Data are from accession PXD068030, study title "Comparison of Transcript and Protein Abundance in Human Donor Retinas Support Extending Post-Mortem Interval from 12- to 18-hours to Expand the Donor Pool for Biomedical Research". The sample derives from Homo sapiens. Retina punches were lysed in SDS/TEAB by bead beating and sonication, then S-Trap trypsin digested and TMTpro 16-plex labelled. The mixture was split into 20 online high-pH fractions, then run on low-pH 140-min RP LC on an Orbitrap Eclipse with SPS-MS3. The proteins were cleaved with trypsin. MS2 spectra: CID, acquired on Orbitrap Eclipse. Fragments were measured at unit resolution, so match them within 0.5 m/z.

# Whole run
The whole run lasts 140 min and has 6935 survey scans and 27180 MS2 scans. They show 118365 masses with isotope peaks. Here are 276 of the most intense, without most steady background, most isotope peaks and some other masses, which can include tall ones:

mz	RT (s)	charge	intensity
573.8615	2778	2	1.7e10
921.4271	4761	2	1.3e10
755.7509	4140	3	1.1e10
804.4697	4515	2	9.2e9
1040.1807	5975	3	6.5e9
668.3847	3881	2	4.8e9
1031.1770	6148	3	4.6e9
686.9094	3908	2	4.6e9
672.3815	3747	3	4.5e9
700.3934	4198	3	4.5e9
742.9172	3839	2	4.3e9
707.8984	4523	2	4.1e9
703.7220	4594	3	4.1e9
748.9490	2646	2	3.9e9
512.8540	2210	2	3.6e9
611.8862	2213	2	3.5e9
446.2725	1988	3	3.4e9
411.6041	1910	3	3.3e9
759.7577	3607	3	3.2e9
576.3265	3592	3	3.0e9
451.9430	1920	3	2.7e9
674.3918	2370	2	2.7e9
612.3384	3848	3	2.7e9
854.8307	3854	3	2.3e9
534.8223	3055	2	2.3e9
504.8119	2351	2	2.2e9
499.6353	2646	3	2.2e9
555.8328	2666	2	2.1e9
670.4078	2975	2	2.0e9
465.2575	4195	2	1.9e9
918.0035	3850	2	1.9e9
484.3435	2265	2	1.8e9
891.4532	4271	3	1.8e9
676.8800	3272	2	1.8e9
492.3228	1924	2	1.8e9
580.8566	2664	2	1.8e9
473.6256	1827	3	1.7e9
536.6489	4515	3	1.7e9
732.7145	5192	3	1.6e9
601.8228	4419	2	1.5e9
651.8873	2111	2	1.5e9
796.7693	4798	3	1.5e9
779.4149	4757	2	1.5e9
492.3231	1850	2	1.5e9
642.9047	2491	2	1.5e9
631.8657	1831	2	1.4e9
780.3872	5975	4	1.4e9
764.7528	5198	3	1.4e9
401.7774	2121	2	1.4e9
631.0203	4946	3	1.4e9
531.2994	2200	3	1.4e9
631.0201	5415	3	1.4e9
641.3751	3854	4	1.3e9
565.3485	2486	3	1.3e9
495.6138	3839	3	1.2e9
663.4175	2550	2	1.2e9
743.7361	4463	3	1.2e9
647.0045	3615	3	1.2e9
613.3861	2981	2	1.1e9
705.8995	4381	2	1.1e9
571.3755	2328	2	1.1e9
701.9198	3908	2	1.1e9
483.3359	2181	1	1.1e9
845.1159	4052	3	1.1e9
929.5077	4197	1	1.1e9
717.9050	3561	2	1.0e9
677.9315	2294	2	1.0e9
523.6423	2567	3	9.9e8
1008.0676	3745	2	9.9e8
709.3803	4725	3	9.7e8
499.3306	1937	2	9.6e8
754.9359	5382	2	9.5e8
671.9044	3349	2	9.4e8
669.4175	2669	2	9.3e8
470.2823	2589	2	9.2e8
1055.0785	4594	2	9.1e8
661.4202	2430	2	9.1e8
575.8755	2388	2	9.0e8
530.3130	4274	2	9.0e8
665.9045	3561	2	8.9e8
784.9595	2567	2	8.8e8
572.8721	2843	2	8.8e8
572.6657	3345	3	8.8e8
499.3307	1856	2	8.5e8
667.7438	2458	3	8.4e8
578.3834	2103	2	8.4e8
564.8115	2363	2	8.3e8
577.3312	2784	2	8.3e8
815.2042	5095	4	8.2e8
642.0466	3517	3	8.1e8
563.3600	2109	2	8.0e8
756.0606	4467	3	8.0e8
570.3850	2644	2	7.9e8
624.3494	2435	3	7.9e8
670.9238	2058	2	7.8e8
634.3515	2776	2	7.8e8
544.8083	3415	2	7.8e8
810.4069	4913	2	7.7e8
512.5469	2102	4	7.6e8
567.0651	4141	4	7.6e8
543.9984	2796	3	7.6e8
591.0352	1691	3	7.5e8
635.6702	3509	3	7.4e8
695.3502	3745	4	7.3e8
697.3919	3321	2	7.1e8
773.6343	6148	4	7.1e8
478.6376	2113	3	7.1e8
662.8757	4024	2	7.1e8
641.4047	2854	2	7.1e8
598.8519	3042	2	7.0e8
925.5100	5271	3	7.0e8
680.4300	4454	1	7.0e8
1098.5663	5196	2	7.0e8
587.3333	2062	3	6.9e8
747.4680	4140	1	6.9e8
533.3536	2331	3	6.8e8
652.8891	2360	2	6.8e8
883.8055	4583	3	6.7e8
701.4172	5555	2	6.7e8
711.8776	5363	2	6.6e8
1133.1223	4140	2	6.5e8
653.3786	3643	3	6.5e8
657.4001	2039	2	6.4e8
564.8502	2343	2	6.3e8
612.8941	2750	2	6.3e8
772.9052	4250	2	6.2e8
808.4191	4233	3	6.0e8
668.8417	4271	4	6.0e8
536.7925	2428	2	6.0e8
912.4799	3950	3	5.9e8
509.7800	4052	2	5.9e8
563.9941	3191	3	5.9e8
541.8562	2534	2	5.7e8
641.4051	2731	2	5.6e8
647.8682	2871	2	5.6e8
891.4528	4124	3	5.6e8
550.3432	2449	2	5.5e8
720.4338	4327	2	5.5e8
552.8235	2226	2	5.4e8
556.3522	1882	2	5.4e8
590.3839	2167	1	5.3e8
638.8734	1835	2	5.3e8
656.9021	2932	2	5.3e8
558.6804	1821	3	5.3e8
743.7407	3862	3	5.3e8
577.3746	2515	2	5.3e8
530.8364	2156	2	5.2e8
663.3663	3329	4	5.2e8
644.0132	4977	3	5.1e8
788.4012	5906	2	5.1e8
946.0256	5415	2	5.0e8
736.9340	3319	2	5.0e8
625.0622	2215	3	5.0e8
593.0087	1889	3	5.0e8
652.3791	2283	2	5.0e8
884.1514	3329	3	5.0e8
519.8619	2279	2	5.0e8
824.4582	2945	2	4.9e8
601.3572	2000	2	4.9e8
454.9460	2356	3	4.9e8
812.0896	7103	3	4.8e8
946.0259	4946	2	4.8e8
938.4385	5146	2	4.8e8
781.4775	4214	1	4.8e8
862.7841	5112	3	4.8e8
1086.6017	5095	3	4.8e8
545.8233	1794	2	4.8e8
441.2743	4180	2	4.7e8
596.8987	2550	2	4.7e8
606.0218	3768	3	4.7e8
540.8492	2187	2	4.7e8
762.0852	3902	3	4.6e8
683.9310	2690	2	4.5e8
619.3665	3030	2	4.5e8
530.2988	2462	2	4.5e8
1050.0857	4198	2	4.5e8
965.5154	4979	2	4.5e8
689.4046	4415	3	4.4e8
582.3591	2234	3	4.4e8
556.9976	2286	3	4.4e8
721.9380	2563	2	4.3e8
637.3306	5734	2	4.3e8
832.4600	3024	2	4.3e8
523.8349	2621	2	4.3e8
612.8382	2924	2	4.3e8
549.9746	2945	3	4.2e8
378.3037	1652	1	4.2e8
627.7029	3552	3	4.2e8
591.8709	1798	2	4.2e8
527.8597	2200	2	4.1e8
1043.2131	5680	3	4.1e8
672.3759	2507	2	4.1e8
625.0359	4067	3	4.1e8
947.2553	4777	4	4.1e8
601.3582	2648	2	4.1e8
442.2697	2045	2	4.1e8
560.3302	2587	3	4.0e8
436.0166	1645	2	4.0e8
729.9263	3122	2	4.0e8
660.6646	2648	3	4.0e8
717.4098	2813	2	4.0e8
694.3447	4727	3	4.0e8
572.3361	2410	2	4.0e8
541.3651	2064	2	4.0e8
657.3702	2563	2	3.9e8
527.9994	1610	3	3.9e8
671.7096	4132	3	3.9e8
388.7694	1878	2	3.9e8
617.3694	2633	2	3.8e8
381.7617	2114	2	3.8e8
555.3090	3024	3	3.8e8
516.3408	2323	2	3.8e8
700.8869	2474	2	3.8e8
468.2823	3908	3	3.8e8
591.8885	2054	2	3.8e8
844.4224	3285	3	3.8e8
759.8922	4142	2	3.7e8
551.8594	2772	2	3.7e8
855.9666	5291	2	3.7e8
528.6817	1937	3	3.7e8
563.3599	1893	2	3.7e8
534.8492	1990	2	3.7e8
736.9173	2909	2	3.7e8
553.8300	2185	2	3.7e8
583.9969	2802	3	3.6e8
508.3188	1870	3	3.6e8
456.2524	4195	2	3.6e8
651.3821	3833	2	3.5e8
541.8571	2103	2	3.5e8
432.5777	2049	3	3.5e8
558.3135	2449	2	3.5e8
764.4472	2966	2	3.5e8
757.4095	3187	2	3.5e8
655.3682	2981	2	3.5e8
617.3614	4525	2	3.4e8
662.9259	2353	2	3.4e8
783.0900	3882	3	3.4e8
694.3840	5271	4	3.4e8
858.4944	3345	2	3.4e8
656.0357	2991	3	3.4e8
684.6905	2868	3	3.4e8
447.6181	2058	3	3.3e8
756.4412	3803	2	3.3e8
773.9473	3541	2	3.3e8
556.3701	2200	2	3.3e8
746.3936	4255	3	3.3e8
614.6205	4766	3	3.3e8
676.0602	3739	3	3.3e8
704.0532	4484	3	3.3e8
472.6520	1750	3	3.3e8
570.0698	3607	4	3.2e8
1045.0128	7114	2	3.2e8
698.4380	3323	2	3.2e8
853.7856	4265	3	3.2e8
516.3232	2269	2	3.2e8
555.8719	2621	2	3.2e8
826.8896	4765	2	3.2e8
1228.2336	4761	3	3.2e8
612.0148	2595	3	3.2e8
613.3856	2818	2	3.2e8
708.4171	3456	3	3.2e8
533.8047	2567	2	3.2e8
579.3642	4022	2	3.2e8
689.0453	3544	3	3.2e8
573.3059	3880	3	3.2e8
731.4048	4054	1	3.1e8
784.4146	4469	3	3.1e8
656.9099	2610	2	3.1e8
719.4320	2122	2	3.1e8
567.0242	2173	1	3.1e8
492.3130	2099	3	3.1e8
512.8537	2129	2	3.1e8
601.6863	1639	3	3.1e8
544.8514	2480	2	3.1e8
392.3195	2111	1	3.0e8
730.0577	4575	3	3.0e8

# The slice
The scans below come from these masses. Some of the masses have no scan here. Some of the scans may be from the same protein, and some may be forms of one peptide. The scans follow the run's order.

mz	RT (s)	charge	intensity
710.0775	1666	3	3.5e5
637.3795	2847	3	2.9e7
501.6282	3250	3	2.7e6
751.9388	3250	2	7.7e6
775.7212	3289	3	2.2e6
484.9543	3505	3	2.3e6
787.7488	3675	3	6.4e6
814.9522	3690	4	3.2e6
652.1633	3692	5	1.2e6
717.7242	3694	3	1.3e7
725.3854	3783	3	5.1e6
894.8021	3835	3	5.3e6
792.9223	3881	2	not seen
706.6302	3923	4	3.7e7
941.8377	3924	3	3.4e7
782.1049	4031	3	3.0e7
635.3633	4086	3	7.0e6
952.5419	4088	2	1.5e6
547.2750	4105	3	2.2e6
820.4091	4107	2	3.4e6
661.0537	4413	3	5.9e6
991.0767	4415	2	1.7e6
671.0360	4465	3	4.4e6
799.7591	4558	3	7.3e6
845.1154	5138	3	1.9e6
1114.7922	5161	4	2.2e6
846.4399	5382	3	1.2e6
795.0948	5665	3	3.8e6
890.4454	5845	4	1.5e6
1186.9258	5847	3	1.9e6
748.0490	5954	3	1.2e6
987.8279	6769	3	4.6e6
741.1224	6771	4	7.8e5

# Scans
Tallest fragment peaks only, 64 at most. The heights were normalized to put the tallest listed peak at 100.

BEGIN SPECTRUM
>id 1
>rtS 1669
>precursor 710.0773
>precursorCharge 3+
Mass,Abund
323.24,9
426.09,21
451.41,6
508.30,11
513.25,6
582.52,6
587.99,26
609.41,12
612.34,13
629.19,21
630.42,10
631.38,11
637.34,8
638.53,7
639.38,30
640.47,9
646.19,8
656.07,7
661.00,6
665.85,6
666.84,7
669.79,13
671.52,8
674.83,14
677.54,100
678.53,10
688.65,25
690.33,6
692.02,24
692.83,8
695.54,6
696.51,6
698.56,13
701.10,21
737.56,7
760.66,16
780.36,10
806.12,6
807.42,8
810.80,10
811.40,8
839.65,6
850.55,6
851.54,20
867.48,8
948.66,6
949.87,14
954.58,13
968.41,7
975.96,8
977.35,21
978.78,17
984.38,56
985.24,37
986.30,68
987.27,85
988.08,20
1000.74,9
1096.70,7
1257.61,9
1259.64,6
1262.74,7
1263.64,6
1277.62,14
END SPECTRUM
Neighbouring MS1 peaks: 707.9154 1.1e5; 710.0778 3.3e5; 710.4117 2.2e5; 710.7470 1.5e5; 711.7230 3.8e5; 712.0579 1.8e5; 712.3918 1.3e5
Leading candidate: [+304.2071]-K[+304.2071]NPPESSGNTGK[+304.2071]
Match confidence: near certain, 99%
Fragment matches: y1 451.41; y2 508.30; b5^2+ 587.99; y3 609.41; b6^2+ 631.38; y10^2+ 639.38; b7-H2O^2+ 665.85; b7^2+ 674.83; y11^2+ 696.51; b1 737.56; b9^2+ 760.66; y5 780.36; b10^2+ 810.80; b11^2+ 839.65; y6-NH3 850.55; b2 851.54; y6 867.48; b3 948.66; y7 954.58; y10-H2O 1259.64; y10 1277.62

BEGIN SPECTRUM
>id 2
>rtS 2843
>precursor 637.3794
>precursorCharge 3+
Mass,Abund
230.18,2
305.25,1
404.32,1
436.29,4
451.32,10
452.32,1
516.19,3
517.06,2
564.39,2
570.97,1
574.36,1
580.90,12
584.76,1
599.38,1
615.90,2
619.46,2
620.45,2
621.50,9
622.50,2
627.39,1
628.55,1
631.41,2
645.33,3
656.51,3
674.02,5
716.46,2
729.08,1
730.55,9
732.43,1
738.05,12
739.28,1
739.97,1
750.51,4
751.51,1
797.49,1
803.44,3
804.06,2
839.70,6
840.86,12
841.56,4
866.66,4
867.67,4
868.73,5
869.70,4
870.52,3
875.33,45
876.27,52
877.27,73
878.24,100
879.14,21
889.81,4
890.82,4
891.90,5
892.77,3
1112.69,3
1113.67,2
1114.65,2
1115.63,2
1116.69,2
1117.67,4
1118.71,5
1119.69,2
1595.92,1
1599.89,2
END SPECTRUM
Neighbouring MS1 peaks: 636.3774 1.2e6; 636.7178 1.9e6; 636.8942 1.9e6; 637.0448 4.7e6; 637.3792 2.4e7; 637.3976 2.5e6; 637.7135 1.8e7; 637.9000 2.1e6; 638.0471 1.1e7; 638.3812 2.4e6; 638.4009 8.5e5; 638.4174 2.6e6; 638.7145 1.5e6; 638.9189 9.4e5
Leading candidate: [+304.2071]-MYK[+304.2071]EEGLK[+304.2071]
Match confidence: near certain, 99%
Fragment matches: b1 436.29; y1 451.32; y1 isotope 452.32; y2 564.39; b4^2+ 580.90; b2 599.38; y3 621.50; y3 isotope 622.50; precursor-H2O^3+ 631.41; b5^2+ 645.33; y6^2+ 656.51; b6^2+ 674.02; b7^2+ 730.55; y7^2+ 738.05; y4 750.51; y4 isotope 751.51

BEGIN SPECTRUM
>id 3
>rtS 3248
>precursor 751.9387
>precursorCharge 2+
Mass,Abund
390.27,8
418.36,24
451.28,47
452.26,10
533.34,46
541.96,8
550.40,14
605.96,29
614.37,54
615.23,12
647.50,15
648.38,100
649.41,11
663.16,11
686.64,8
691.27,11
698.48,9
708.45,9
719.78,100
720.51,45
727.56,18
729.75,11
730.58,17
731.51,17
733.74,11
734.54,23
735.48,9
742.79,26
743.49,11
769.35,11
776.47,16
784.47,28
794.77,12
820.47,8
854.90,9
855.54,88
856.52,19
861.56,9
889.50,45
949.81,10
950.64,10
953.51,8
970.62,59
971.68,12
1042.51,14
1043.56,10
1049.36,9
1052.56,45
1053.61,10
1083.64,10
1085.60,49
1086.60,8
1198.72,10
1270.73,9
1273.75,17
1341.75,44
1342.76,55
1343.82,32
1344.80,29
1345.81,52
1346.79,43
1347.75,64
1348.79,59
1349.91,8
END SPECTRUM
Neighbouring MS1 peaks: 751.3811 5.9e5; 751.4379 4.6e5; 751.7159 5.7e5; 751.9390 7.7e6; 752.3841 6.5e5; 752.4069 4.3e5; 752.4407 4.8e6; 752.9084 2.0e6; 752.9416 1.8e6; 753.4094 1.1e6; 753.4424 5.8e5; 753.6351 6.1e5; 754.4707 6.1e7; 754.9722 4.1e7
Leading candidate: [+304.2071]-IDDAGIYK[+304.2071]
Match confidence: near certain, 99%
Fragment matches: a1 390.27; b1 418.36; y1 451.28; y1 isotope 452.26; b2 533.34; y2 614.37; y2 isotope 615.23; b3 648.38; b3 isotope 649.41; y3 727.56; b5 776.47; y4 784.47; y5 855.54; y5 isotope 856.52; b6 889.50; y6-NH3 953.51; y6 970.62; y6 isotope 971.68; b7 1052.56; b7 isotope 1053.61; y7 1085.60; y7 isotope 1086.60

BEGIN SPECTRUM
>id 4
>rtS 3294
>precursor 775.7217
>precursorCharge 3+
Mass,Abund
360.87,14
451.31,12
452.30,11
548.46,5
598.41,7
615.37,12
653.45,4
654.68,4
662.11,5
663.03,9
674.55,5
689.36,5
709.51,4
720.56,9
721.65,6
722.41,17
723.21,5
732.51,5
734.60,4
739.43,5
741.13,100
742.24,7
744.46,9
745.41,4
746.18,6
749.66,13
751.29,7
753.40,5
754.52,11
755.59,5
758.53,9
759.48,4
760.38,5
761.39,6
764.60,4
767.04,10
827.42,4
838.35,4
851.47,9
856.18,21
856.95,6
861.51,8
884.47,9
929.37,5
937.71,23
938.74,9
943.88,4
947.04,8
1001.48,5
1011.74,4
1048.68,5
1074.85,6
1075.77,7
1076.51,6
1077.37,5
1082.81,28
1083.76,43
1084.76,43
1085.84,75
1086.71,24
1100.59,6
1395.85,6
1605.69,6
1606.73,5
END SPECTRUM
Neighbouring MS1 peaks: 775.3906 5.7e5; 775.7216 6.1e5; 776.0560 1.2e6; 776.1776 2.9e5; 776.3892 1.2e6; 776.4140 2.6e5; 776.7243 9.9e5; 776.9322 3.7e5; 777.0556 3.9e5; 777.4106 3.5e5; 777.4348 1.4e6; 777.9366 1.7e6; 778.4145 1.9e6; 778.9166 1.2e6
Leading candidate: [+304.2071]-FYPC[+57.0215]EEC[+57.0215]AEDLRK[+304.2071]
Match confidence: near certain, 99%
Fragment matches: y3^2+ 360.87; y1 451.31; b2 615.37; y8^2+ 663.03; y3 720.56; y11^2+ 856.18; y12^2+ 937.71; b5 1001.48; b10 1605.69; b10 isotope 1606.73

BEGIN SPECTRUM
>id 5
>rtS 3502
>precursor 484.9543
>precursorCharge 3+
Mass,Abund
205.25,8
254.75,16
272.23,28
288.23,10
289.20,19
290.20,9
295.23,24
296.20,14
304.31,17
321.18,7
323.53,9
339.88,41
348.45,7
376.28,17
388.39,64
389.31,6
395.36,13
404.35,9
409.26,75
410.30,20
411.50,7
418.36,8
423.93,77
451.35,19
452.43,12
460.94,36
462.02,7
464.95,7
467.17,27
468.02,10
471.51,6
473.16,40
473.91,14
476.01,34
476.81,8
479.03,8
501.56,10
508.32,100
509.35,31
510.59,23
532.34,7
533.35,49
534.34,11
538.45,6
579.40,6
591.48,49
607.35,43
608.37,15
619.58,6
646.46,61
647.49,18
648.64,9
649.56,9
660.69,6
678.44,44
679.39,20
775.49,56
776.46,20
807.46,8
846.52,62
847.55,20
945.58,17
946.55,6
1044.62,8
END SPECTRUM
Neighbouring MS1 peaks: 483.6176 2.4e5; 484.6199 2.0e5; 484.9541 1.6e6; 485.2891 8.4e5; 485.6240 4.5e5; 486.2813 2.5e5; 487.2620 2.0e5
Leading candidate: [+304.2071]-LDIEAVVHPR
Match confidence: near certain, 99%
Fragment matches: y3^2+ 205.25; y4^2+ 254.75; y2 272.23; y5^2+ 304.31; y6^2+ 339.88; b4^2+ 388.39; y7-H2O^2+ 395.36; y7^2+ 404.35; y3 409.26; y3 isotope 410.30; b1 418.36; b5^2+ 423.93; y8^2+ 460.94; b6^2+ 473.16; precursor-H2O^3+ 479.03; y4 508.32; y4 isotope 509.35; b2 533.35; b2 isotope 534.34; b8^2+ 591.48; y5 607.35; y5 isotope 608.37; b3 646.46; b3 isotope 647.49; y6 678.44; y6 isotope 679.39; b4 775.49; b4 isotope 776.46; y7 807.46; b5 846.52; b5 isotope 847.55; b6 945.58; b6 isotope 946.55; b7 1044.62

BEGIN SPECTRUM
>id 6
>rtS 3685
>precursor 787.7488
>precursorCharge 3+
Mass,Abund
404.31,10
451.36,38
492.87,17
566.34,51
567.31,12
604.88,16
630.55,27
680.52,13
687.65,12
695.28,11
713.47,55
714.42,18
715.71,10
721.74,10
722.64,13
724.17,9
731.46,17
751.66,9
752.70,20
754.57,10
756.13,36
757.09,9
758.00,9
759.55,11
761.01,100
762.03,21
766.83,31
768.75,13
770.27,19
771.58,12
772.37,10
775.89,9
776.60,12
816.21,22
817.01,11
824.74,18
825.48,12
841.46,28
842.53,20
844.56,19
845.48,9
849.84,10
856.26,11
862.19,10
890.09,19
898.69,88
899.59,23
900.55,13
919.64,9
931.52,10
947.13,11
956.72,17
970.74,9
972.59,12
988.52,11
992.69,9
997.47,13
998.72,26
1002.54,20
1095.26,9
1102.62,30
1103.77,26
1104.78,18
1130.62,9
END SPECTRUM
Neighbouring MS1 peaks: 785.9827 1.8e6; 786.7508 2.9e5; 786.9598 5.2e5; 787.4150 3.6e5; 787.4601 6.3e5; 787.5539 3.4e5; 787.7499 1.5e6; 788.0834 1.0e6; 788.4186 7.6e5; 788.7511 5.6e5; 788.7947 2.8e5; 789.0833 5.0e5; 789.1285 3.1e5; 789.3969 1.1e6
Leading candidate: [+304.2071]-NSPQLSAQENFQFDK[+304.2071]
Match confidence: near certain, 99%
Fragment matches: y1 451.36; y2 566.34; y2 isotope 567.31; b9^2+ 630.55; y8^2+ 680.52; b10^2+ 687.65; y3 713.47; b4 731.46; y10^2+ 759.55; b11^2+ 761.01; y11^2+ or b12-H2O^2+ 816.21; y4 841.46; b5 844.56; b5 isotope 845.48; b13^2+ 898.69; b6 931.52; y5 988.52; b7 1002.54; y6 1102.62; y6 isotope 1103.77; b8 1130.62

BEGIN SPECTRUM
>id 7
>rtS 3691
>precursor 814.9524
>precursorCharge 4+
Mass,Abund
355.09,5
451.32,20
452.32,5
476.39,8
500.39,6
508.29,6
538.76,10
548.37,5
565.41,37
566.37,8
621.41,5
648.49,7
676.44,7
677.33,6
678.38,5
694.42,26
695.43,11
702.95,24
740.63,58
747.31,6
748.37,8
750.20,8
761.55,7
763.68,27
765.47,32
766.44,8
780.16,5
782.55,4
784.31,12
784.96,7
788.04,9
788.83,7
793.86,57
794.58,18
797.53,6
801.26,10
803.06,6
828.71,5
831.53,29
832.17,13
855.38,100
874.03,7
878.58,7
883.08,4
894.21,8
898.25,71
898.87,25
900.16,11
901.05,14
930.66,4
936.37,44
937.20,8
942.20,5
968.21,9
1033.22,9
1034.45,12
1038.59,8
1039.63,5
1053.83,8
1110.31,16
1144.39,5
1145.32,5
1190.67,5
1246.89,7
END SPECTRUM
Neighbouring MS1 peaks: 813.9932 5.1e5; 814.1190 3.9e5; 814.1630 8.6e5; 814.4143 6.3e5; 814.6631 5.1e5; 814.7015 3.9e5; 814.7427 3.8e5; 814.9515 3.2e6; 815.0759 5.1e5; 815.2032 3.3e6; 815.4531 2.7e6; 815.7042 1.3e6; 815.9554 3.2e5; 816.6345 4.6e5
Leading candidate: [+304.2071]-K[+304.2071]VDK[+304.2071]N[+0.9840]DEAEYIC[+57.0215]IAENK[+304.2071]
Match confidence: very likely, 90%
Fragment matches: y1 451.32; y1 isotope 452.32; b3^2+ 476.39; y2-NH3 548.37; y2 565.41; y2 isotope 566.37; y3-H2O 676.44; y3 694.42; y3 isotope 695.43; b10^3+ 702.95; b11^3+ 740.63; b5^2+ 750.20; y4 765.47; y4 isotope 766.44; b12^3+ 793.86; b13^3+ 831.53; b14^3+ 855.38; y5 878.58; b15^3+ 898.25; b16^3+ 936.37; y6 1038.59; y6 isotope 1039.63; b10^2+ 1053.83; b11^2+ 1110.31; b13^2+ 1246.89

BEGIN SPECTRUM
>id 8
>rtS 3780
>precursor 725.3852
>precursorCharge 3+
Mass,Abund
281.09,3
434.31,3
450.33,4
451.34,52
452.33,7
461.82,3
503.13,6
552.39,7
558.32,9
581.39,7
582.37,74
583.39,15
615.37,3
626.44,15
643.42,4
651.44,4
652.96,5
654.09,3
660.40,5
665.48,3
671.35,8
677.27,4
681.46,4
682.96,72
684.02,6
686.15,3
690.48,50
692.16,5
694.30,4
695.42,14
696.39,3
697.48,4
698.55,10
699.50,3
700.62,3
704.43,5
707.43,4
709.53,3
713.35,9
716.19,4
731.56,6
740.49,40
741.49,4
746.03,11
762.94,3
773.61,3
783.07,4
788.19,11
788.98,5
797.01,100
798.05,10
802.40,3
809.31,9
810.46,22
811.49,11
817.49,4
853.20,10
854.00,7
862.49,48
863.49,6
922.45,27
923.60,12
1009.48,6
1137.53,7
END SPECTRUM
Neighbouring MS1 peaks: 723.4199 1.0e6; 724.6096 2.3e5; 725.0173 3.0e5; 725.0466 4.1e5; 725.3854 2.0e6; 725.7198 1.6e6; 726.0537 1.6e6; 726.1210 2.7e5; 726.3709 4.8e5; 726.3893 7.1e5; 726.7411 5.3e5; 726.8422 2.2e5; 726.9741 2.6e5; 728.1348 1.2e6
Leading candidate: [+304.2071]-ESC[+57.0215]QISQNLDIMK[+304.2071]
Match confidence: near certain, 99%
Fragment matches: y1 451.34; y1 isotope 452.33; y2 582.37; b8^2+ 626.44; b9^2+ 682.96; y3 695.42; y3 isotope 696.39; b10^2+ 740.49; b11^2+ 797.01; b4 809.31; y4 810.46; y4 isotope 811.49; b12^2+ 862.49; b5 922.45; b6 1009.48; b7 1137.53

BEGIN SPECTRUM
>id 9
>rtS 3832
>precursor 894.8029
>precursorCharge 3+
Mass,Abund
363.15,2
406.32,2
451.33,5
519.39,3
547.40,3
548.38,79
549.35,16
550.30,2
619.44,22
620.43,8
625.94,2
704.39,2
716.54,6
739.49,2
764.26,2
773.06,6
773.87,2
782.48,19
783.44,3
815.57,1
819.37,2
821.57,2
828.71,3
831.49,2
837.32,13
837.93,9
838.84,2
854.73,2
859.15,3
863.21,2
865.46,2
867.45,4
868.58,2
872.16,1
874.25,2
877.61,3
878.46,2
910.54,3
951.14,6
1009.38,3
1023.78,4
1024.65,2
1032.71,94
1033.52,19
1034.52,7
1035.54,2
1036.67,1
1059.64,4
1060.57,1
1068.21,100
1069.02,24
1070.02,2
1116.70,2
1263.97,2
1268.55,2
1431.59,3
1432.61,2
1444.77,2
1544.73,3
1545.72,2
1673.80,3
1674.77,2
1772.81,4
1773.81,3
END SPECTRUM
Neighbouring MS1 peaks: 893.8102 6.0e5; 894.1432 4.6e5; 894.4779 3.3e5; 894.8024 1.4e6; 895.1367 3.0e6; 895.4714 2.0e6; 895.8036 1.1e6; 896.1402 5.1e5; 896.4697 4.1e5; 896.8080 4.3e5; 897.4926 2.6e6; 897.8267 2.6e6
Leading candidate: [+304.2071]-TIGQDSQSM[+15.9949]YLEVQYAPK[+304.2071]
Match confidence: near certain, 99%
Fragment matches: b1 406.32; y1 451.33; b2 519.39; y2 548.38; y2 isotope 549.35; y3 619.44; y3 isotope 620.43; b4 704.39; b10^2+ 716.54; y4 782.48; y4 isotope 783.44; b12^2+ 837.32; y5 910.54; b14^2+ 951.14; b15^2+ 1032.71; b16^2+ 1068.21; b9 1268.55; b10 1431.59; b10 isotope 1432.61; b11 1544.73; b11 isotope 1545.72; b12 1673.80; b12 isotope 1674.77; b13 1772.81; b13 isotope 1773.81

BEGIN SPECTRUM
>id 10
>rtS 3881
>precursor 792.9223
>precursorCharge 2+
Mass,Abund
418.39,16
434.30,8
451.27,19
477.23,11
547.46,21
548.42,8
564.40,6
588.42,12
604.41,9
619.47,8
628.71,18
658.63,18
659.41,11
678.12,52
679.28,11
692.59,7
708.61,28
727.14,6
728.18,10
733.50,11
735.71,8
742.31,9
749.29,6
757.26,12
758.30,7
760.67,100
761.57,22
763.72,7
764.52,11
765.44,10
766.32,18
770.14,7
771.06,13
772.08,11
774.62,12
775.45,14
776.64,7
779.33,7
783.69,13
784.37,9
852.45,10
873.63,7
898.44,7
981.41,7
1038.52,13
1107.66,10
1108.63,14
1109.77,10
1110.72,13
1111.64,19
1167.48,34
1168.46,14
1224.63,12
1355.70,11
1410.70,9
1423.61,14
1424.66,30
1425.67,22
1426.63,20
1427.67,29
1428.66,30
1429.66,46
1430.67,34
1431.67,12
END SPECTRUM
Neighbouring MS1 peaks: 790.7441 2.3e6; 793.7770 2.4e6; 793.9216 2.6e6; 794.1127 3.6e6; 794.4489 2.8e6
Leading candidate: [+304.2071]-LGEENTYLWR
Match confidence: very likely, 90%
Fragment matches: b1 418.39; b3 604.41; y4-H2O 619.47; b4 733.50; y6 852.45; y7 981.41; y8 1110.72; b7 1111.64; y9 1167.48; y9 isotope 1168.46; b8 1224.63; b9 1410.70

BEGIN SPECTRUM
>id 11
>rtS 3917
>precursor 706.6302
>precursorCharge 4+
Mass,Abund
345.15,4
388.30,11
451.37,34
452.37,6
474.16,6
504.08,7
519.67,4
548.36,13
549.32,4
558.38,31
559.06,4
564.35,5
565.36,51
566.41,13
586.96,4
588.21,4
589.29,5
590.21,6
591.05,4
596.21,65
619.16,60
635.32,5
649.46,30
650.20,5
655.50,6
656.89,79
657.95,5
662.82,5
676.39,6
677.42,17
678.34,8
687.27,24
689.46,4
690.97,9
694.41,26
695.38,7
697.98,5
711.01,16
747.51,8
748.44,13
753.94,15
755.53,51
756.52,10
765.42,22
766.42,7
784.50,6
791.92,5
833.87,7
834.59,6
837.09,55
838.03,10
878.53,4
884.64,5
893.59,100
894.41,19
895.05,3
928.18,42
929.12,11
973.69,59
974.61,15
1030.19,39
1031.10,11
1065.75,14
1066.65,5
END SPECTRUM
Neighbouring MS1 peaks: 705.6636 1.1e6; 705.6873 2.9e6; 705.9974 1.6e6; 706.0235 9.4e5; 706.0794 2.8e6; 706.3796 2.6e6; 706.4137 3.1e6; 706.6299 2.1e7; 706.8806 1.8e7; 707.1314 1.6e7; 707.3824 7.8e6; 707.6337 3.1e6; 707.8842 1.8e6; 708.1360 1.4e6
Against scan 7, the neutral mass is about 433.29 Da lighter. Recurring here: scan 7's y1, y2, y3, y4 and y5. Moved by the same mass, divided by the ion's charge: scan 7's b10^2+ to 837.09 (b9^2+ here), b11^2+ to 893.59 (b10^2+ here), b13^2+ to 1030.19 (b12^2+ here).
Leading candidate: [+304.2071]-VDK[+304.2071]NDEAEYIC[+57.0215]IAENK[+304.2071]
Match confidence: near certain, 99%
Fragment matches: y1 451.37; y1 isotope 452.37; y2-NH3 548.36; y2-NH3 isotope 549.32; y2 565.36; y2 isotope 566.41; b6^2+ 655.50; y3-H2O 676.39; y3-NH3 677.42; y3-NH3 isotope 678.34; b7^2+ 690.97; y3 694.41; y3 isotope 695.38; y4-NH3 748.44; b8^2+ 755.53; y4 765.42; y4 isotope 766.42; b9^2+ 837.09; y5 878.53; b10^2+ 893.59; b11^2+ 973.69; b12^2+ 1030.19; b13^2+ or b4 1065.75

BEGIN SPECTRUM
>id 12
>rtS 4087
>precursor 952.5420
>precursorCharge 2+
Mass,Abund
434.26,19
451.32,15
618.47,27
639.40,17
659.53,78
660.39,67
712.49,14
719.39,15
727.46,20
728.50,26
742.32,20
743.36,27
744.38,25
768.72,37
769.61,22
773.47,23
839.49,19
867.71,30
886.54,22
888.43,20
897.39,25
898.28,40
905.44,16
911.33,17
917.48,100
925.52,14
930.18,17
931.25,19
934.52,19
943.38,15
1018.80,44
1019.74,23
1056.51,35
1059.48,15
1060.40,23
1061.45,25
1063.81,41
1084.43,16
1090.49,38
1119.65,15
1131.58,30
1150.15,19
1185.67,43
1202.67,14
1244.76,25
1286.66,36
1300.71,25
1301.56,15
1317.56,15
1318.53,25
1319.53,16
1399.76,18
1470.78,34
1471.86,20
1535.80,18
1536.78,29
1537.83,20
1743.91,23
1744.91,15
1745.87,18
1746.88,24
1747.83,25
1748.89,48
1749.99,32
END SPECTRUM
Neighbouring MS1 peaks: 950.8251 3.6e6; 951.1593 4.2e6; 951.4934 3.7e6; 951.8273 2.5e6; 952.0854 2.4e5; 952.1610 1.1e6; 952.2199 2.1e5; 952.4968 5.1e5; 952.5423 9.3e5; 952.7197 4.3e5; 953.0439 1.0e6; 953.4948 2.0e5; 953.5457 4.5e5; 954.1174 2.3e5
Leading candidate: [+304.2071]-EALTGELLLQTQQR
Match confidence: near certain, 99%
Fragment matches: b1 434.26; b3 618.47; b4 719.39; y6 773.47; y7 886.54; b6 905.44; precursor-H2O^2+ 943.38; b7 1018.80; b7 isotope 1019.74; b8 1131.58; y10 1185.67; b9 1244.76; y11 1286.66; y12 1399.76; y13 1470.78; y13 isotope 1471.86

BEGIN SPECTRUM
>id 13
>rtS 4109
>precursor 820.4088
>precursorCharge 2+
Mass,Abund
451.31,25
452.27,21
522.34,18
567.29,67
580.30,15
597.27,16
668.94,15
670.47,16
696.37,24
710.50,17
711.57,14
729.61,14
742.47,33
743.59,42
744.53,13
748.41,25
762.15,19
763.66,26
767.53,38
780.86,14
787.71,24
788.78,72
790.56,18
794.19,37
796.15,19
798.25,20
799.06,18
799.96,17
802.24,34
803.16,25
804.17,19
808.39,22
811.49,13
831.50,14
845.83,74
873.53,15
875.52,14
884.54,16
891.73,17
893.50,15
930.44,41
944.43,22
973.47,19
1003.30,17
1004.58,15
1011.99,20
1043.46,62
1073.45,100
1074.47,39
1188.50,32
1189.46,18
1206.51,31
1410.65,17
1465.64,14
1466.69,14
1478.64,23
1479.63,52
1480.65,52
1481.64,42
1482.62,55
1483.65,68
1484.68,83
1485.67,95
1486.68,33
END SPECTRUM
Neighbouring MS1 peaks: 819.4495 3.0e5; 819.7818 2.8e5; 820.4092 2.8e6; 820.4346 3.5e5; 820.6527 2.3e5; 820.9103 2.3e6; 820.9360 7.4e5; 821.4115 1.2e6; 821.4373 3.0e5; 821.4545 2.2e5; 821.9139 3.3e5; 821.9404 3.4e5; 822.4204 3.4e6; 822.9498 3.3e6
Leading candidate: [+304.2071]-FDEAYIYMQR
Match confidence: near certain, 99%
Fragment matches: b1 452.27; b2 567.29; y4-NH3 580.30; y4 597.27; b3 696.37; b4 767.53; precursor-H2O^2+ 811.49; y6 873.53; b5 930.44; y7 944.43; b6 1043.46; y8 1073.45; y8 isotope 1074.47; y9 1188.50; y9 isotope 1189.46; b7 1206.51; b9 1465.64; b9 isotope 1466.69

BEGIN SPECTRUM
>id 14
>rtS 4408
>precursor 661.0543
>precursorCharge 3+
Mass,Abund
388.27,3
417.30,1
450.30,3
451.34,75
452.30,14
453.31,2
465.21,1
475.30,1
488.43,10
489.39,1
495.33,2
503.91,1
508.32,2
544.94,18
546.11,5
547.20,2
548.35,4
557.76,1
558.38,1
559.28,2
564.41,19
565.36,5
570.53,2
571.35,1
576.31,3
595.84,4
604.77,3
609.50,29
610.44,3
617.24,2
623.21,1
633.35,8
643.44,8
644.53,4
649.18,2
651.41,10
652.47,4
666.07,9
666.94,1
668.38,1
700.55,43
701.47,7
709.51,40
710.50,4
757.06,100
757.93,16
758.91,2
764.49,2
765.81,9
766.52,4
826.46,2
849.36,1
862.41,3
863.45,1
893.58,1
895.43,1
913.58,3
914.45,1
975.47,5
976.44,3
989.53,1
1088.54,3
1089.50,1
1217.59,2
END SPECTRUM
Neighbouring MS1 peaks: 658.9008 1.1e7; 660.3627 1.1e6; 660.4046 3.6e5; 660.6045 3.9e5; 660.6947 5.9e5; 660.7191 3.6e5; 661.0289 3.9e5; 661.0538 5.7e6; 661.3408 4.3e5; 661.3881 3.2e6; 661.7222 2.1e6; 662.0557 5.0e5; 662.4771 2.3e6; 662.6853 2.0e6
Leading candidate: [+304.2071]-QEDNAIIEISLK[+304.2071]
Match confidence: near certain, 99%
Fragment matches: y1 451.34; y1 isotope 452.30; b6^2+ 488.43; b7^2+ 544.94; y2 564.41; y2 isotope 565.36; y8^2+ 595.84; b8^2+ 609.50; y3-H2O 633.35; y3 651.41; y3 isotope 652.47; b9^2+ 666.07; b10-H2O^2+ 700.55; b10^2+ 709.51; b11-H2O^2+ 757.06; y4 764.49; b11^2+ or y11-H2O^2+ 765.81; b5 862.41; b5 isotope 863.45; b6 975.47; b6 isotope 976.44; b7 1088.54; b7 isotope 1089.50

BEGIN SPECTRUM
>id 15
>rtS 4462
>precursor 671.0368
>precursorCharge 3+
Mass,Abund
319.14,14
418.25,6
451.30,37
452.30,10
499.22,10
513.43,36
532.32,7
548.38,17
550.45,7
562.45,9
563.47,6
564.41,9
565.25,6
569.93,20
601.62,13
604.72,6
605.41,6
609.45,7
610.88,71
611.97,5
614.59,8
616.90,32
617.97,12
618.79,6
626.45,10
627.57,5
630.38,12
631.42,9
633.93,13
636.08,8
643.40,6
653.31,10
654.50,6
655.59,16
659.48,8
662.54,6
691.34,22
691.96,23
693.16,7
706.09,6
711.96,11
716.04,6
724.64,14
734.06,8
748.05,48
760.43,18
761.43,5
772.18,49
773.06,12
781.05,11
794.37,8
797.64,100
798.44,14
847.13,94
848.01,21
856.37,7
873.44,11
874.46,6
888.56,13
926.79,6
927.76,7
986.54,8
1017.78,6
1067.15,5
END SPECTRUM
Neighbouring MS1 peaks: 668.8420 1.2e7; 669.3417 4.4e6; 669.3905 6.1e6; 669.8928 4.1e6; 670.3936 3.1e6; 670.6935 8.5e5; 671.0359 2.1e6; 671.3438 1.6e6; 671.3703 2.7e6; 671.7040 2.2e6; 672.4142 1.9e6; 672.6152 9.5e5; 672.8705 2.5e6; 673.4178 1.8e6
Leading candidate: [+304.2071]-NLVEQHIQDIVVHY
Match confidence: near certain, 99%
Fragment matches: y2 319.14; y3 418.25; y4-H2O 499.22; b6^2+ 513.43; b2 532.32; y9^2+ 562.45; b7^2+ 569.93; b13^3+ 610.88; y10^2+ 626.45; y5 630.38; b8^2+ 633.93; b9^2+ or y11^2+ 691.34; b10^2+ 748.05; b4 760.43; b4 isotope 761.43; b11^2+ 797.64; b12^2+ 847.13; y7 873.44; y7 isotope 874.46; b5 888.56; y8 986.54

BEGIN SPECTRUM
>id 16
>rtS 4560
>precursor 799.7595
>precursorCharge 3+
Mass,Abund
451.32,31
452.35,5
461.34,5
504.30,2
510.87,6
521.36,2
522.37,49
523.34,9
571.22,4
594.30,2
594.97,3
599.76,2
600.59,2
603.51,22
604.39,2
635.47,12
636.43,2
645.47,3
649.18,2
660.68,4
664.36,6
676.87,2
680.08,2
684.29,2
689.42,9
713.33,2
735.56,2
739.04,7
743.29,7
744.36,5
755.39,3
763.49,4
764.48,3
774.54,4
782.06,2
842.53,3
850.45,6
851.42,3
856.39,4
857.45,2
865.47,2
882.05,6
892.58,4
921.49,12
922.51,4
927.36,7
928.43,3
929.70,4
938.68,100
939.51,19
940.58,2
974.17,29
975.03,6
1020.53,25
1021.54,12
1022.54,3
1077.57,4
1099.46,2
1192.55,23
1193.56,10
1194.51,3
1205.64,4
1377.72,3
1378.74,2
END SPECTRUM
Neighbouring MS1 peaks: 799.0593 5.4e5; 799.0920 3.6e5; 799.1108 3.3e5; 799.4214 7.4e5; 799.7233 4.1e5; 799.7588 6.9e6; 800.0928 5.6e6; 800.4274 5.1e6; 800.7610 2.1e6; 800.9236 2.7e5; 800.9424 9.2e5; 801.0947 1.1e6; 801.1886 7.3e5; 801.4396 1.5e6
Leading candidate: [+304.2071]-MEVWAVGDPSEEQLAK[+304.2071]
Match confidence: near certain, 99%
Fragment matches: y1 451.32; y1 isotope 452.35; y2 522.37; y2 isotope 523.34; y8^2+ 603.51; y3 635.47; b9^2+ 645.47; b3 664.36; y10^2+ 689.42; y11^2+ 739.04; y4 763.49; y12^2+ 774.54; b4 850.45; b4 isotope 851.42; b13^2+ 882.05; y5 892.58; b5 921.49; b5 isotope 922.51; b14^2+ 938.68; b15^2+ 974.17; b6 1020.53; y6 1021.54; y6 isotope 1022.54; b7 1077.57; b8 1192.55; b8 isotope 1193.56; y8 1205.64; y10 1377.72; y10 isotope 1378.74

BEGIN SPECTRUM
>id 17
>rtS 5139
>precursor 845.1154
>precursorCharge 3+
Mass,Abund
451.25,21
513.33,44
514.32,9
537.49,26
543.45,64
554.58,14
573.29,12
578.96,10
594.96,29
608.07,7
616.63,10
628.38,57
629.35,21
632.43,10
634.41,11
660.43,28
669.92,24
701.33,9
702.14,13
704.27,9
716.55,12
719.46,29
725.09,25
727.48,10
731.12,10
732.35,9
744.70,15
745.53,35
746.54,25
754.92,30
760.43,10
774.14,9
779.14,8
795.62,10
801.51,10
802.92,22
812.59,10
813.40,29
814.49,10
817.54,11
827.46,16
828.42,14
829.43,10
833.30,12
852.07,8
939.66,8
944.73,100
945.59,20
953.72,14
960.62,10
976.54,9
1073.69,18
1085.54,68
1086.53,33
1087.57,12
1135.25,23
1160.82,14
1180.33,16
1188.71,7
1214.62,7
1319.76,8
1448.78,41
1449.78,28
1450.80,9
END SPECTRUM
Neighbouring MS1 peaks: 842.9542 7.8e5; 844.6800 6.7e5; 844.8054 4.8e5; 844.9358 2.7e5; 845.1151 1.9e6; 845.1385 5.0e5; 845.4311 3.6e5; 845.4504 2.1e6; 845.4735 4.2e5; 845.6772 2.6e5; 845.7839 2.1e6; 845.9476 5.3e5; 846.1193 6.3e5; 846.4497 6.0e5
Leading candidate: [+304.2071]-TLLITNIDMEPC[+57.0215]TVDPQLR
Match confidence: near certain, 99%
Fragment matches: y4 513.33; y4 isotope 514.32; y9^2+ 543.45; y10^2+ 608.07; y5 628.38; y5 isotope 629.35; b3 632.43; b9^2+ 660.43; b10^2+ 725.09; y6 or b4-H2O 727.48; y12^2+ 731.12; b4 745.53; y13-NH3^2+ 779.14; y7 828.42; b14-H2O^2+ 944.73; b14^2+ 953.72; b6 960.62; b7 1073.69; y9 1085.54; y9 isotope 1086.53; b18^2+ 1180.33; b8 1188.71; y10 1214.62; b9 1319.76; b10 1448.78; b10 isotope 1449.78

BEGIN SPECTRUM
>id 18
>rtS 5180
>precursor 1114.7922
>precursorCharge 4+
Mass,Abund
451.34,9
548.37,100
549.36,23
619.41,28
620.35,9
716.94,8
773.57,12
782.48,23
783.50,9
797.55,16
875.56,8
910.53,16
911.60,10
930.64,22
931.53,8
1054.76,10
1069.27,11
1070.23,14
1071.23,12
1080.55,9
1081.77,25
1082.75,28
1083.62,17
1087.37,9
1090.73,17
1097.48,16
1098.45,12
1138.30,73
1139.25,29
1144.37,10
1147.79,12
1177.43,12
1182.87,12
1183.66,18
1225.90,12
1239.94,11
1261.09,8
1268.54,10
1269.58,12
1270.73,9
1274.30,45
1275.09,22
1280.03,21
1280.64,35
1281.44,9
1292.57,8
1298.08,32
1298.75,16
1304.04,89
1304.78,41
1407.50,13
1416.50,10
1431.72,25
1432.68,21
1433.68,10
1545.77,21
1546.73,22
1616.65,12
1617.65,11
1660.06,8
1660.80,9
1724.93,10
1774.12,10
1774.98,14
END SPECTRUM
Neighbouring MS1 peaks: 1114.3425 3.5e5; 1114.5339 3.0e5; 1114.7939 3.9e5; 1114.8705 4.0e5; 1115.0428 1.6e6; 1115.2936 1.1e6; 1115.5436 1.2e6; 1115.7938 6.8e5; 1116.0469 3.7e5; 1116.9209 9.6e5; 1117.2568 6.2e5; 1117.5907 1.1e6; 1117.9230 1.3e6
Relative to scan 9, this peptide measures about 1773.75 Da heavier. The peaks in common include that scan's y1, y2, y3, y4 and y5.
Leading candidate: [+304.2071]-SIQYTDAGEYIC[+57.0215]TASNTIGQDSQSM[+15.9949]YLEVQYAPK[+304.2071]
Match confidence: very likely, 90%
Fragment matches: y1 451.34; y2 548.37; y2 isotope 549.36; y3 619.41; y3 isotope 620.35; y4 782.48; y4 isotope 783.50; y5 910.53; y5 isotope 911.60; y16^2+ 1082.75; b17^2+ 1090.73; b20^2+ 1239.94; b9 1269.58; b9 isotope 1270.73; b11 1545.77; b11 isotope 1546.73; b27^2+ 1660.06; b29^2+ 1774.12

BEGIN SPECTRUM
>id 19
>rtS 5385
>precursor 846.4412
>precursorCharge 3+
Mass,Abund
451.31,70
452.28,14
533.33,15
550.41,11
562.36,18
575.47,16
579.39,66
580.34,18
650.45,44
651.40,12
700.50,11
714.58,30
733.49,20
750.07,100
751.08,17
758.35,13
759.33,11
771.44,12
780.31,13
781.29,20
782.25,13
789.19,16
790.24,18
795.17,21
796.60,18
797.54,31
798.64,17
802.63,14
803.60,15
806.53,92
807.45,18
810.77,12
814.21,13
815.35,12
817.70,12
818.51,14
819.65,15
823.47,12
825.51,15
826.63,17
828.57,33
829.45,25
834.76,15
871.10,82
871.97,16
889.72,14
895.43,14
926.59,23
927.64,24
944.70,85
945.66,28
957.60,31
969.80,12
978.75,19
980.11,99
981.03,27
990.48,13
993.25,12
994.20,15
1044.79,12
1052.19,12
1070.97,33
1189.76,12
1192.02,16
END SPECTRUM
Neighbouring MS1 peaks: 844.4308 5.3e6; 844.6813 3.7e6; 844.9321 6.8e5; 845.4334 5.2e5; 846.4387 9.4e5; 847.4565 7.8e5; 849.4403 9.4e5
Leading candidate: [+304.2071]-VEPTDSSFMEAIEFAQK[+304.2071]
Match confidence: near certain, 99%
Fragment matches: y1 451.31; y1 isotope 452.28; b2 533.33; y2-NH3 562.36; b8-H2O^2+ 575.47; y2 579.39; y2 isotope 580.34; y3 650.45; y3 isotope 651.40; b10^2+ 714.58; b11^2+ 750.07; y4 797.54; y4 isotope 798.64; b12^2+ 806.53; a5 818.51; b5-H2O 828.57; b13^2+ 871.10; y5 926.59; b14^2+ 944.70; b15^2+ 980.11

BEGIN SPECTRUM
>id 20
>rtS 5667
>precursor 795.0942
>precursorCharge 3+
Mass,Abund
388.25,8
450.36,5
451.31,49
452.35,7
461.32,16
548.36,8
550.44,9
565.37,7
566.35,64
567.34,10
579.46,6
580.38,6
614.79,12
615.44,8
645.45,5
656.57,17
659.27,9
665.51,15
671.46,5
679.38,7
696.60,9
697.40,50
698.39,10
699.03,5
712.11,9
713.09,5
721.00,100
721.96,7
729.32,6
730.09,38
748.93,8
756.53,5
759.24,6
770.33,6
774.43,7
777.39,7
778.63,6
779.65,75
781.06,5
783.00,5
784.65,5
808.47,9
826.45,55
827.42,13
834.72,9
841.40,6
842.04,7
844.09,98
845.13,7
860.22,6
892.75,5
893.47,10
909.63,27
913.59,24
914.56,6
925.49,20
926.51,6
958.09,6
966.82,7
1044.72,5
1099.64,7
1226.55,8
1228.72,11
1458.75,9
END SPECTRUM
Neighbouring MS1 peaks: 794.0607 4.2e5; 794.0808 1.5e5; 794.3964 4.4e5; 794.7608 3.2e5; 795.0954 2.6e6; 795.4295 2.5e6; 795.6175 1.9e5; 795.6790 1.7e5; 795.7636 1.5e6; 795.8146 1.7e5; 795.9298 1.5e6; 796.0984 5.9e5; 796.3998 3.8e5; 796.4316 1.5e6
Leading candidate: [+304.2071]-GVPLLEWETEVEMDK[+304.2071]
Match confidence: near certain, 99%
Fragment matches: y1 451.31; y1 isotope 452.35; b2 461.32; y2-H2O 548.36; b7^2+ 550.44; y2 566.35; y2 isotope 567.34; b8^2+ 614.79; b9-H2O^2+ 656.57; b9^2+ 665.51; b4 671.46; y3-H2O 679.38; y3 697.40; y3 isotope 698.39; b10-H2O^2+ 721.00; b10^2+ 730.09; a5 756.53; b11^2+ 779.65; b5 784.65; y4-H2O 808.47; y4 826.45; y4 isotope 827.42; b12^2+ 844.09; b13^2+ 909.63; b6 or y12^2+ 913.59; y5 925.49; y5 isotope 926.51; b14-H2O^2+ 958.09; b7 1099.64; b8 1228.72; b10 1458.75

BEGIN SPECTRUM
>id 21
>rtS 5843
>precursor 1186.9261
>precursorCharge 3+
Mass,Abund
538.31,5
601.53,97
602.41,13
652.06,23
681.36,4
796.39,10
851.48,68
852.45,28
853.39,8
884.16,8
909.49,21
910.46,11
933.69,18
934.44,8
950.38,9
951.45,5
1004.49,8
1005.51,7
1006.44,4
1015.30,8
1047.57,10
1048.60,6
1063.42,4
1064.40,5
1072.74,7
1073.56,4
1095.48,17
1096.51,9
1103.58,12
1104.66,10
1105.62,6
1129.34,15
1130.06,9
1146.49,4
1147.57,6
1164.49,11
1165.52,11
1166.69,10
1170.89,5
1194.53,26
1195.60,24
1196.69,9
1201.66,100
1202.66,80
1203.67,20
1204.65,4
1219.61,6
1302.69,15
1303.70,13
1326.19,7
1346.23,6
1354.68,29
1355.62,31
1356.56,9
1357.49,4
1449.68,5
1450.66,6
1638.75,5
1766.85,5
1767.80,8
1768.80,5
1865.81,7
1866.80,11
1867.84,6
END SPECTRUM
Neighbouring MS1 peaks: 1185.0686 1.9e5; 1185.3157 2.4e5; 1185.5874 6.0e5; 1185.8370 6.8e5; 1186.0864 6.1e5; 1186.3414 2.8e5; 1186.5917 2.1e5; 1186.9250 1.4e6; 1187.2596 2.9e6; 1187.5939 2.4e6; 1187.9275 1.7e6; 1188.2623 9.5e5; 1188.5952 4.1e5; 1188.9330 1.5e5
Leading candidate: [+304.2071]-DNFDIGEVC[+57.0215]PWEVYDLTPGPVPSESK[+304.2071]
Match confidence: near certain, 99%
Fragment matches: y2 538.31; y9^2+ 601.53; y10^2+ 652.06; b3 681.36; b4 796.39; y5 851.48; y5 isotope 852.45; b5 909.49; b5 isotope 910.46; b13^2+ 933.69; y6 950.38; y6 isotope 951.45; b14^2+ 1015.30; y7 1047.57; y7 isotope 1048.60; b15-H2O^2+ 1063.42; b15^2+ 1072.74; b7 1095.48; b7 isotope 1096.51; b16^2+ 1129.34; b8 1194.53; b8 isotope 1195.60; y9 1201.66; y9 isotope 1202.66; y10 1302.69; y10 isotope 1303.70; b9 or b21^2+ 1354.68; b12 1766.85; b13 1865.81

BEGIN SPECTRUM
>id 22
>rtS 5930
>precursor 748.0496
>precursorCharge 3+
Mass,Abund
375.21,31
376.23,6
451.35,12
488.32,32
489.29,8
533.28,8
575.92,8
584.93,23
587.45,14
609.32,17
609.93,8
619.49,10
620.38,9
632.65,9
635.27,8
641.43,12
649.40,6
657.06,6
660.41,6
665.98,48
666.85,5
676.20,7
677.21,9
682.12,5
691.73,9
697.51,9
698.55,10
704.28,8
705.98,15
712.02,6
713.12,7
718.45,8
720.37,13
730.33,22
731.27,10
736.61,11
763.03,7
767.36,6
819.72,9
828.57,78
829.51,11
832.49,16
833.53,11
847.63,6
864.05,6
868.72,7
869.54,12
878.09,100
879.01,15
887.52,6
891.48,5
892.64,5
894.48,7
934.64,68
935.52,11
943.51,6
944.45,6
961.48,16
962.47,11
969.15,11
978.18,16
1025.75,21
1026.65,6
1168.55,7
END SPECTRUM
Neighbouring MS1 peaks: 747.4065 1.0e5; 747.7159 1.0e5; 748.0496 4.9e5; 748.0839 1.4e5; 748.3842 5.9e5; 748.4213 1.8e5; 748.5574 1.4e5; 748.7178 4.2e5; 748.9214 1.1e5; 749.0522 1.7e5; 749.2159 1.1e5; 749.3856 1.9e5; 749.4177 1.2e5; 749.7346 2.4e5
Leading candidate: [+304.2071]-EVSFDGNDLENMVLSLR
Match confidence: near certain, 99%
Fragment matches: y3 375.21; y3 isotope 376.23; y4 488.32; y4 isotope 489.29; b2 533.28; b8-H2O^2+ 575.92; b8^2+ 584.93; y5 587.45; b9^2+ 641.43; b10^2+ 705.98; y6 718.45; b11^2+ 763.03; b4 767.36; b12^2+ 828.57; y7 832.49; y7 isotope 833.53; b13^2+ 878.09; b14^2+ 934.64; y8-H2O 943.51; y8 961.48; y8 isotope 962.47; b15-H2O^2+ 969.15; b15^2+ 978.18; b16-H2O^2+ 1025.75; b8 1168.55

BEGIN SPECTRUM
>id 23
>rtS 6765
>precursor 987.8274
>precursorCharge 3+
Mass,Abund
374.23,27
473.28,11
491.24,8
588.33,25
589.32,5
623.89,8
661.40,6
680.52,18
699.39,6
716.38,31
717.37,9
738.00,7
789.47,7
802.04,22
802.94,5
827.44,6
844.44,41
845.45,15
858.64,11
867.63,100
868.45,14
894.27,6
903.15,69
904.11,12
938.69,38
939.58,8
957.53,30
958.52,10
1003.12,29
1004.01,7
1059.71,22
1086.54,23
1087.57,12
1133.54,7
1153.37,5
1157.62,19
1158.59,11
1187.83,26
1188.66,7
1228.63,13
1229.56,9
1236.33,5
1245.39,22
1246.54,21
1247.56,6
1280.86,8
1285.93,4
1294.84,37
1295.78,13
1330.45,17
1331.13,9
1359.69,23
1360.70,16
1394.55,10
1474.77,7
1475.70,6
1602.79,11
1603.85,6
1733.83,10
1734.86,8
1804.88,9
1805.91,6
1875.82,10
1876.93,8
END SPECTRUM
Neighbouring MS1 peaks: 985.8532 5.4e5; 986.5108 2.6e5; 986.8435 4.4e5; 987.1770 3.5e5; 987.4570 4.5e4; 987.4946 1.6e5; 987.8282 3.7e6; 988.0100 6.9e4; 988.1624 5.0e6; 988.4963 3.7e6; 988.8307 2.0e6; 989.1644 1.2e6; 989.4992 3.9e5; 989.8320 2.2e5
Leading candidate: [+304.2071]-WGLQDNDLLDQMAAELQQDVAQR
Match confidence: near certain, 99%
Fragment matches: y3 374.23; y4 473.28; b1 491.24; y5 588.33; y5 isotope 589.32; b8^2+ 623.89; b3 661.40; y12^2+ 680.52; y6-NH3 699.39; y6 716.38; y6 isotope 717.37; b10^2+ 738.00; b4 789.47; y14^2+ or b11^2+ 802.04; y7-NH3 827.44; y7 844.44; y7 isotope 845.45; y15^2+ or b12-H2O^2+ 858.64; b12^2+ 867.63; b13^2+ 903.15; b14^2+ 938.69; y8 957.53; y8 isotope 958.52; b15^2+ 1003.12; b16^2+ 1059.71; y9 1086.54; y9 isotope 1087.57; b7 1133.54; y10 1157.62; y10 isotope 1158.59; b18^2+ 1187.83; y11 1228.63; y11 isotope 1229.56; b19^2+ 1245.39; b20^2+ 1294.84; b21^2+ 1330.45; y12 or b9 1359.69; b22^2+ 1394.55; b10 1474.77; b10 isotope 1475.70; y14 or b11 1602.79; b12 1733.83; b12 isotope 1734.86; b13 1804.88; b13 isotope 1805.91; b14 1875.82; b14 isotope 1876.93

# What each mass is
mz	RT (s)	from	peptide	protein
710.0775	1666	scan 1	[+304.2071]-K[+304.2071]NPPESSGNTGK[+304.2071]	GPR158
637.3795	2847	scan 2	[+304.2071]-MYK[+304.2071]EEGLK[+304.2071]	SLC25A3
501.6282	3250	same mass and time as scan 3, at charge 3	[+304.2071]-IDDAGIYK[+304.2071]	NCAM1
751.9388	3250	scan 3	[+304.2071]-IDDAGIYK[+304.2071]	NCAM1
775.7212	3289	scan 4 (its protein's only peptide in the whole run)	[+304.2071]-FYPC[+57.0215]EEC[+57.0215]AEDLRK[+304.2071]	GFER (rests on one peptide)
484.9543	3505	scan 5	[+304.2071]-LDIEAVVHPR	AKAP11
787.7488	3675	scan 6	[+304.2071]-NSPQLSAQENFQFDK[+304.2071]	MEAK7
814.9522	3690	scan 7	[+304.2071]-K[+304.2071]VDK[+304.2071]N[+0.9840]DEAEYIC[+57.0215]IAENK[+304.2071]	NCAM1
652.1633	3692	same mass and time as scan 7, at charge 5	[+304.2071]-K[+304.2071]VDK[+304.2071]N[+0.9840]DEAEYIC[+57.0215]IAENK[+304.2071]	NCAM1
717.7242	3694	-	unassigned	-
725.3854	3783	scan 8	[+304.2071]-ESC[+57.0215]QISQNLDIMK[+304.2071]	COBLL1
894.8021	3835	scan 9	[+304.2071]-TIGQDSQSM[+15.9949]YLEVQYAPK[+304.2071]	NCAM1
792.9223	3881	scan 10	[+304.2071]-LGEENTYLWR	SLC25A3
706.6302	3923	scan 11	[+304.2071]-VDK[+304.2071]NDEAEYIC[+57.0215]IAENK[+304.2071]	NCAM1
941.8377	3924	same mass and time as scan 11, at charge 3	[+304.2071]-VDK[+304.2071]NDEAEYIC[+57.0215]IAENK[+304.2071]	NCAM1
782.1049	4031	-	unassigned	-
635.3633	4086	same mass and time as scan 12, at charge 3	[+304.2071]-EALTGELLLQTQQR	RP1L1
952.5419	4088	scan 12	[+304.2071]-EALTGELLLQTQQR	RP1L1
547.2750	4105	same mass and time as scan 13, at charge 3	[+304.2071]-FDEAYIYMQR	TTC19
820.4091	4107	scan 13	[+304.2071]-FDEAYIYMQR	TTC19
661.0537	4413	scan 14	[+304.2071]-QEDNAIIEISLK[+304.2071]	TTC19
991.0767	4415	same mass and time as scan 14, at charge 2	[+304.2071]-QEDNAIIEISLK[+304.2071]	TTC19
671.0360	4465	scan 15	[+304.2071]-NLVEQHIQDIVVHY	RPN1
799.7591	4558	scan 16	[+304.2071]-MEVWAVGDPSEEQLAK[+304.2071]	MEAK7
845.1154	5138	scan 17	[+304.2071]-TLLITNIDMEPC[+57.0215]TVDPQLR	AKAP11
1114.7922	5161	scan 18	[+304.2071]-SIQYTDAGEYIC[+57.0215]TASNTIGQDSQSM[+15.9949]YLEVQYAPK[+304.2071]	NCAM1
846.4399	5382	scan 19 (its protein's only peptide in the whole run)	[+304.2071]-VEPTDSSFMEAIEFAQK[+304.2071]	ADHFE1 (rests on one peptide)
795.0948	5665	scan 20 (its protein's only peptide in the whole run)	[+304.2071]-GVPLLEWETEVEMDK[+304.2071]	CLCN6 (rests on one peptide)
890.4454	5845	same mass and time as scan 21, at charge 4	[+304.2071]-DNFDIGEVC[+57.0215]PWEVYDLTPGPVPSESK[+304.2071]	GPR158
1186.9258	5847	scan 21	[+304.2071]-DNFDIGEVC[+57.0215]PWEVYDLTPGPVPSESK[+304.2071]	GPR158
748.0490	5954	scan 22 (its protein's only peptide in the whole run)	[+304.2071]-EVSFDGNDLENMVLSLR	HECTD4 (rests on one peptide)
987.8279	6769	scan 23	[+304.2071]-WGLQDNDLLDQMAAELQQDVAQR	RP1L1
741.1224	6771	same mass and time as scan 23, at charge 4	[+304.2071]-WGLQDNDLLDQMAAELQQDVAQR	RP1L1

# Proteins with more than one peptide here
- Scans 1 and 21: 2 peptides of Metabotropic glycine receptor (GPR158, Q5T848). These scans cover residues 790-801 and 999-1024 of its 1215 residues.
- Scans 2 and 10: 2 peptides of Solute carrier family 25 member 3 (SLC25A3, Q00325). These scans cover residues 152-161 and 207-214 of its 362 residues.
- Scans 3, 7, 9, 11 and 18: 5 peptides of Neural cell adhesion molecule 1 (NCAM1, P13591). These scans cover residues 88-95, 276-292 and 384-417 of its 858 residues.
- Scans 5 and 17: 2 peptides of A-kinase anchor protein 11 (AKAP11, Q9UKA4). These scans cover residues 1304-1313 and 1809-1827 of its 1901 residues.
- Scans 6 and 16: 2 peptides of MTOR-associated protein MEAK7 (MEAK7, Q6P9B6). These scans cover residues 391-421 of its 456 residues.
- Scans 12 and 23: 2 peptides of Retinitis pigmentosa 1-like 1 protein (RP1L1, Q8IWN7). These scans cover residues 1545-1567 and 1593-1606 of its 2400 residues.
- Scans 13 and 14: 2 peptides of Tetratricopeptide repeat protein 19, mitochondrial (TTC19, Q6DKK2). These scans cover residues 173-184 and 295-304 of its 380 residues.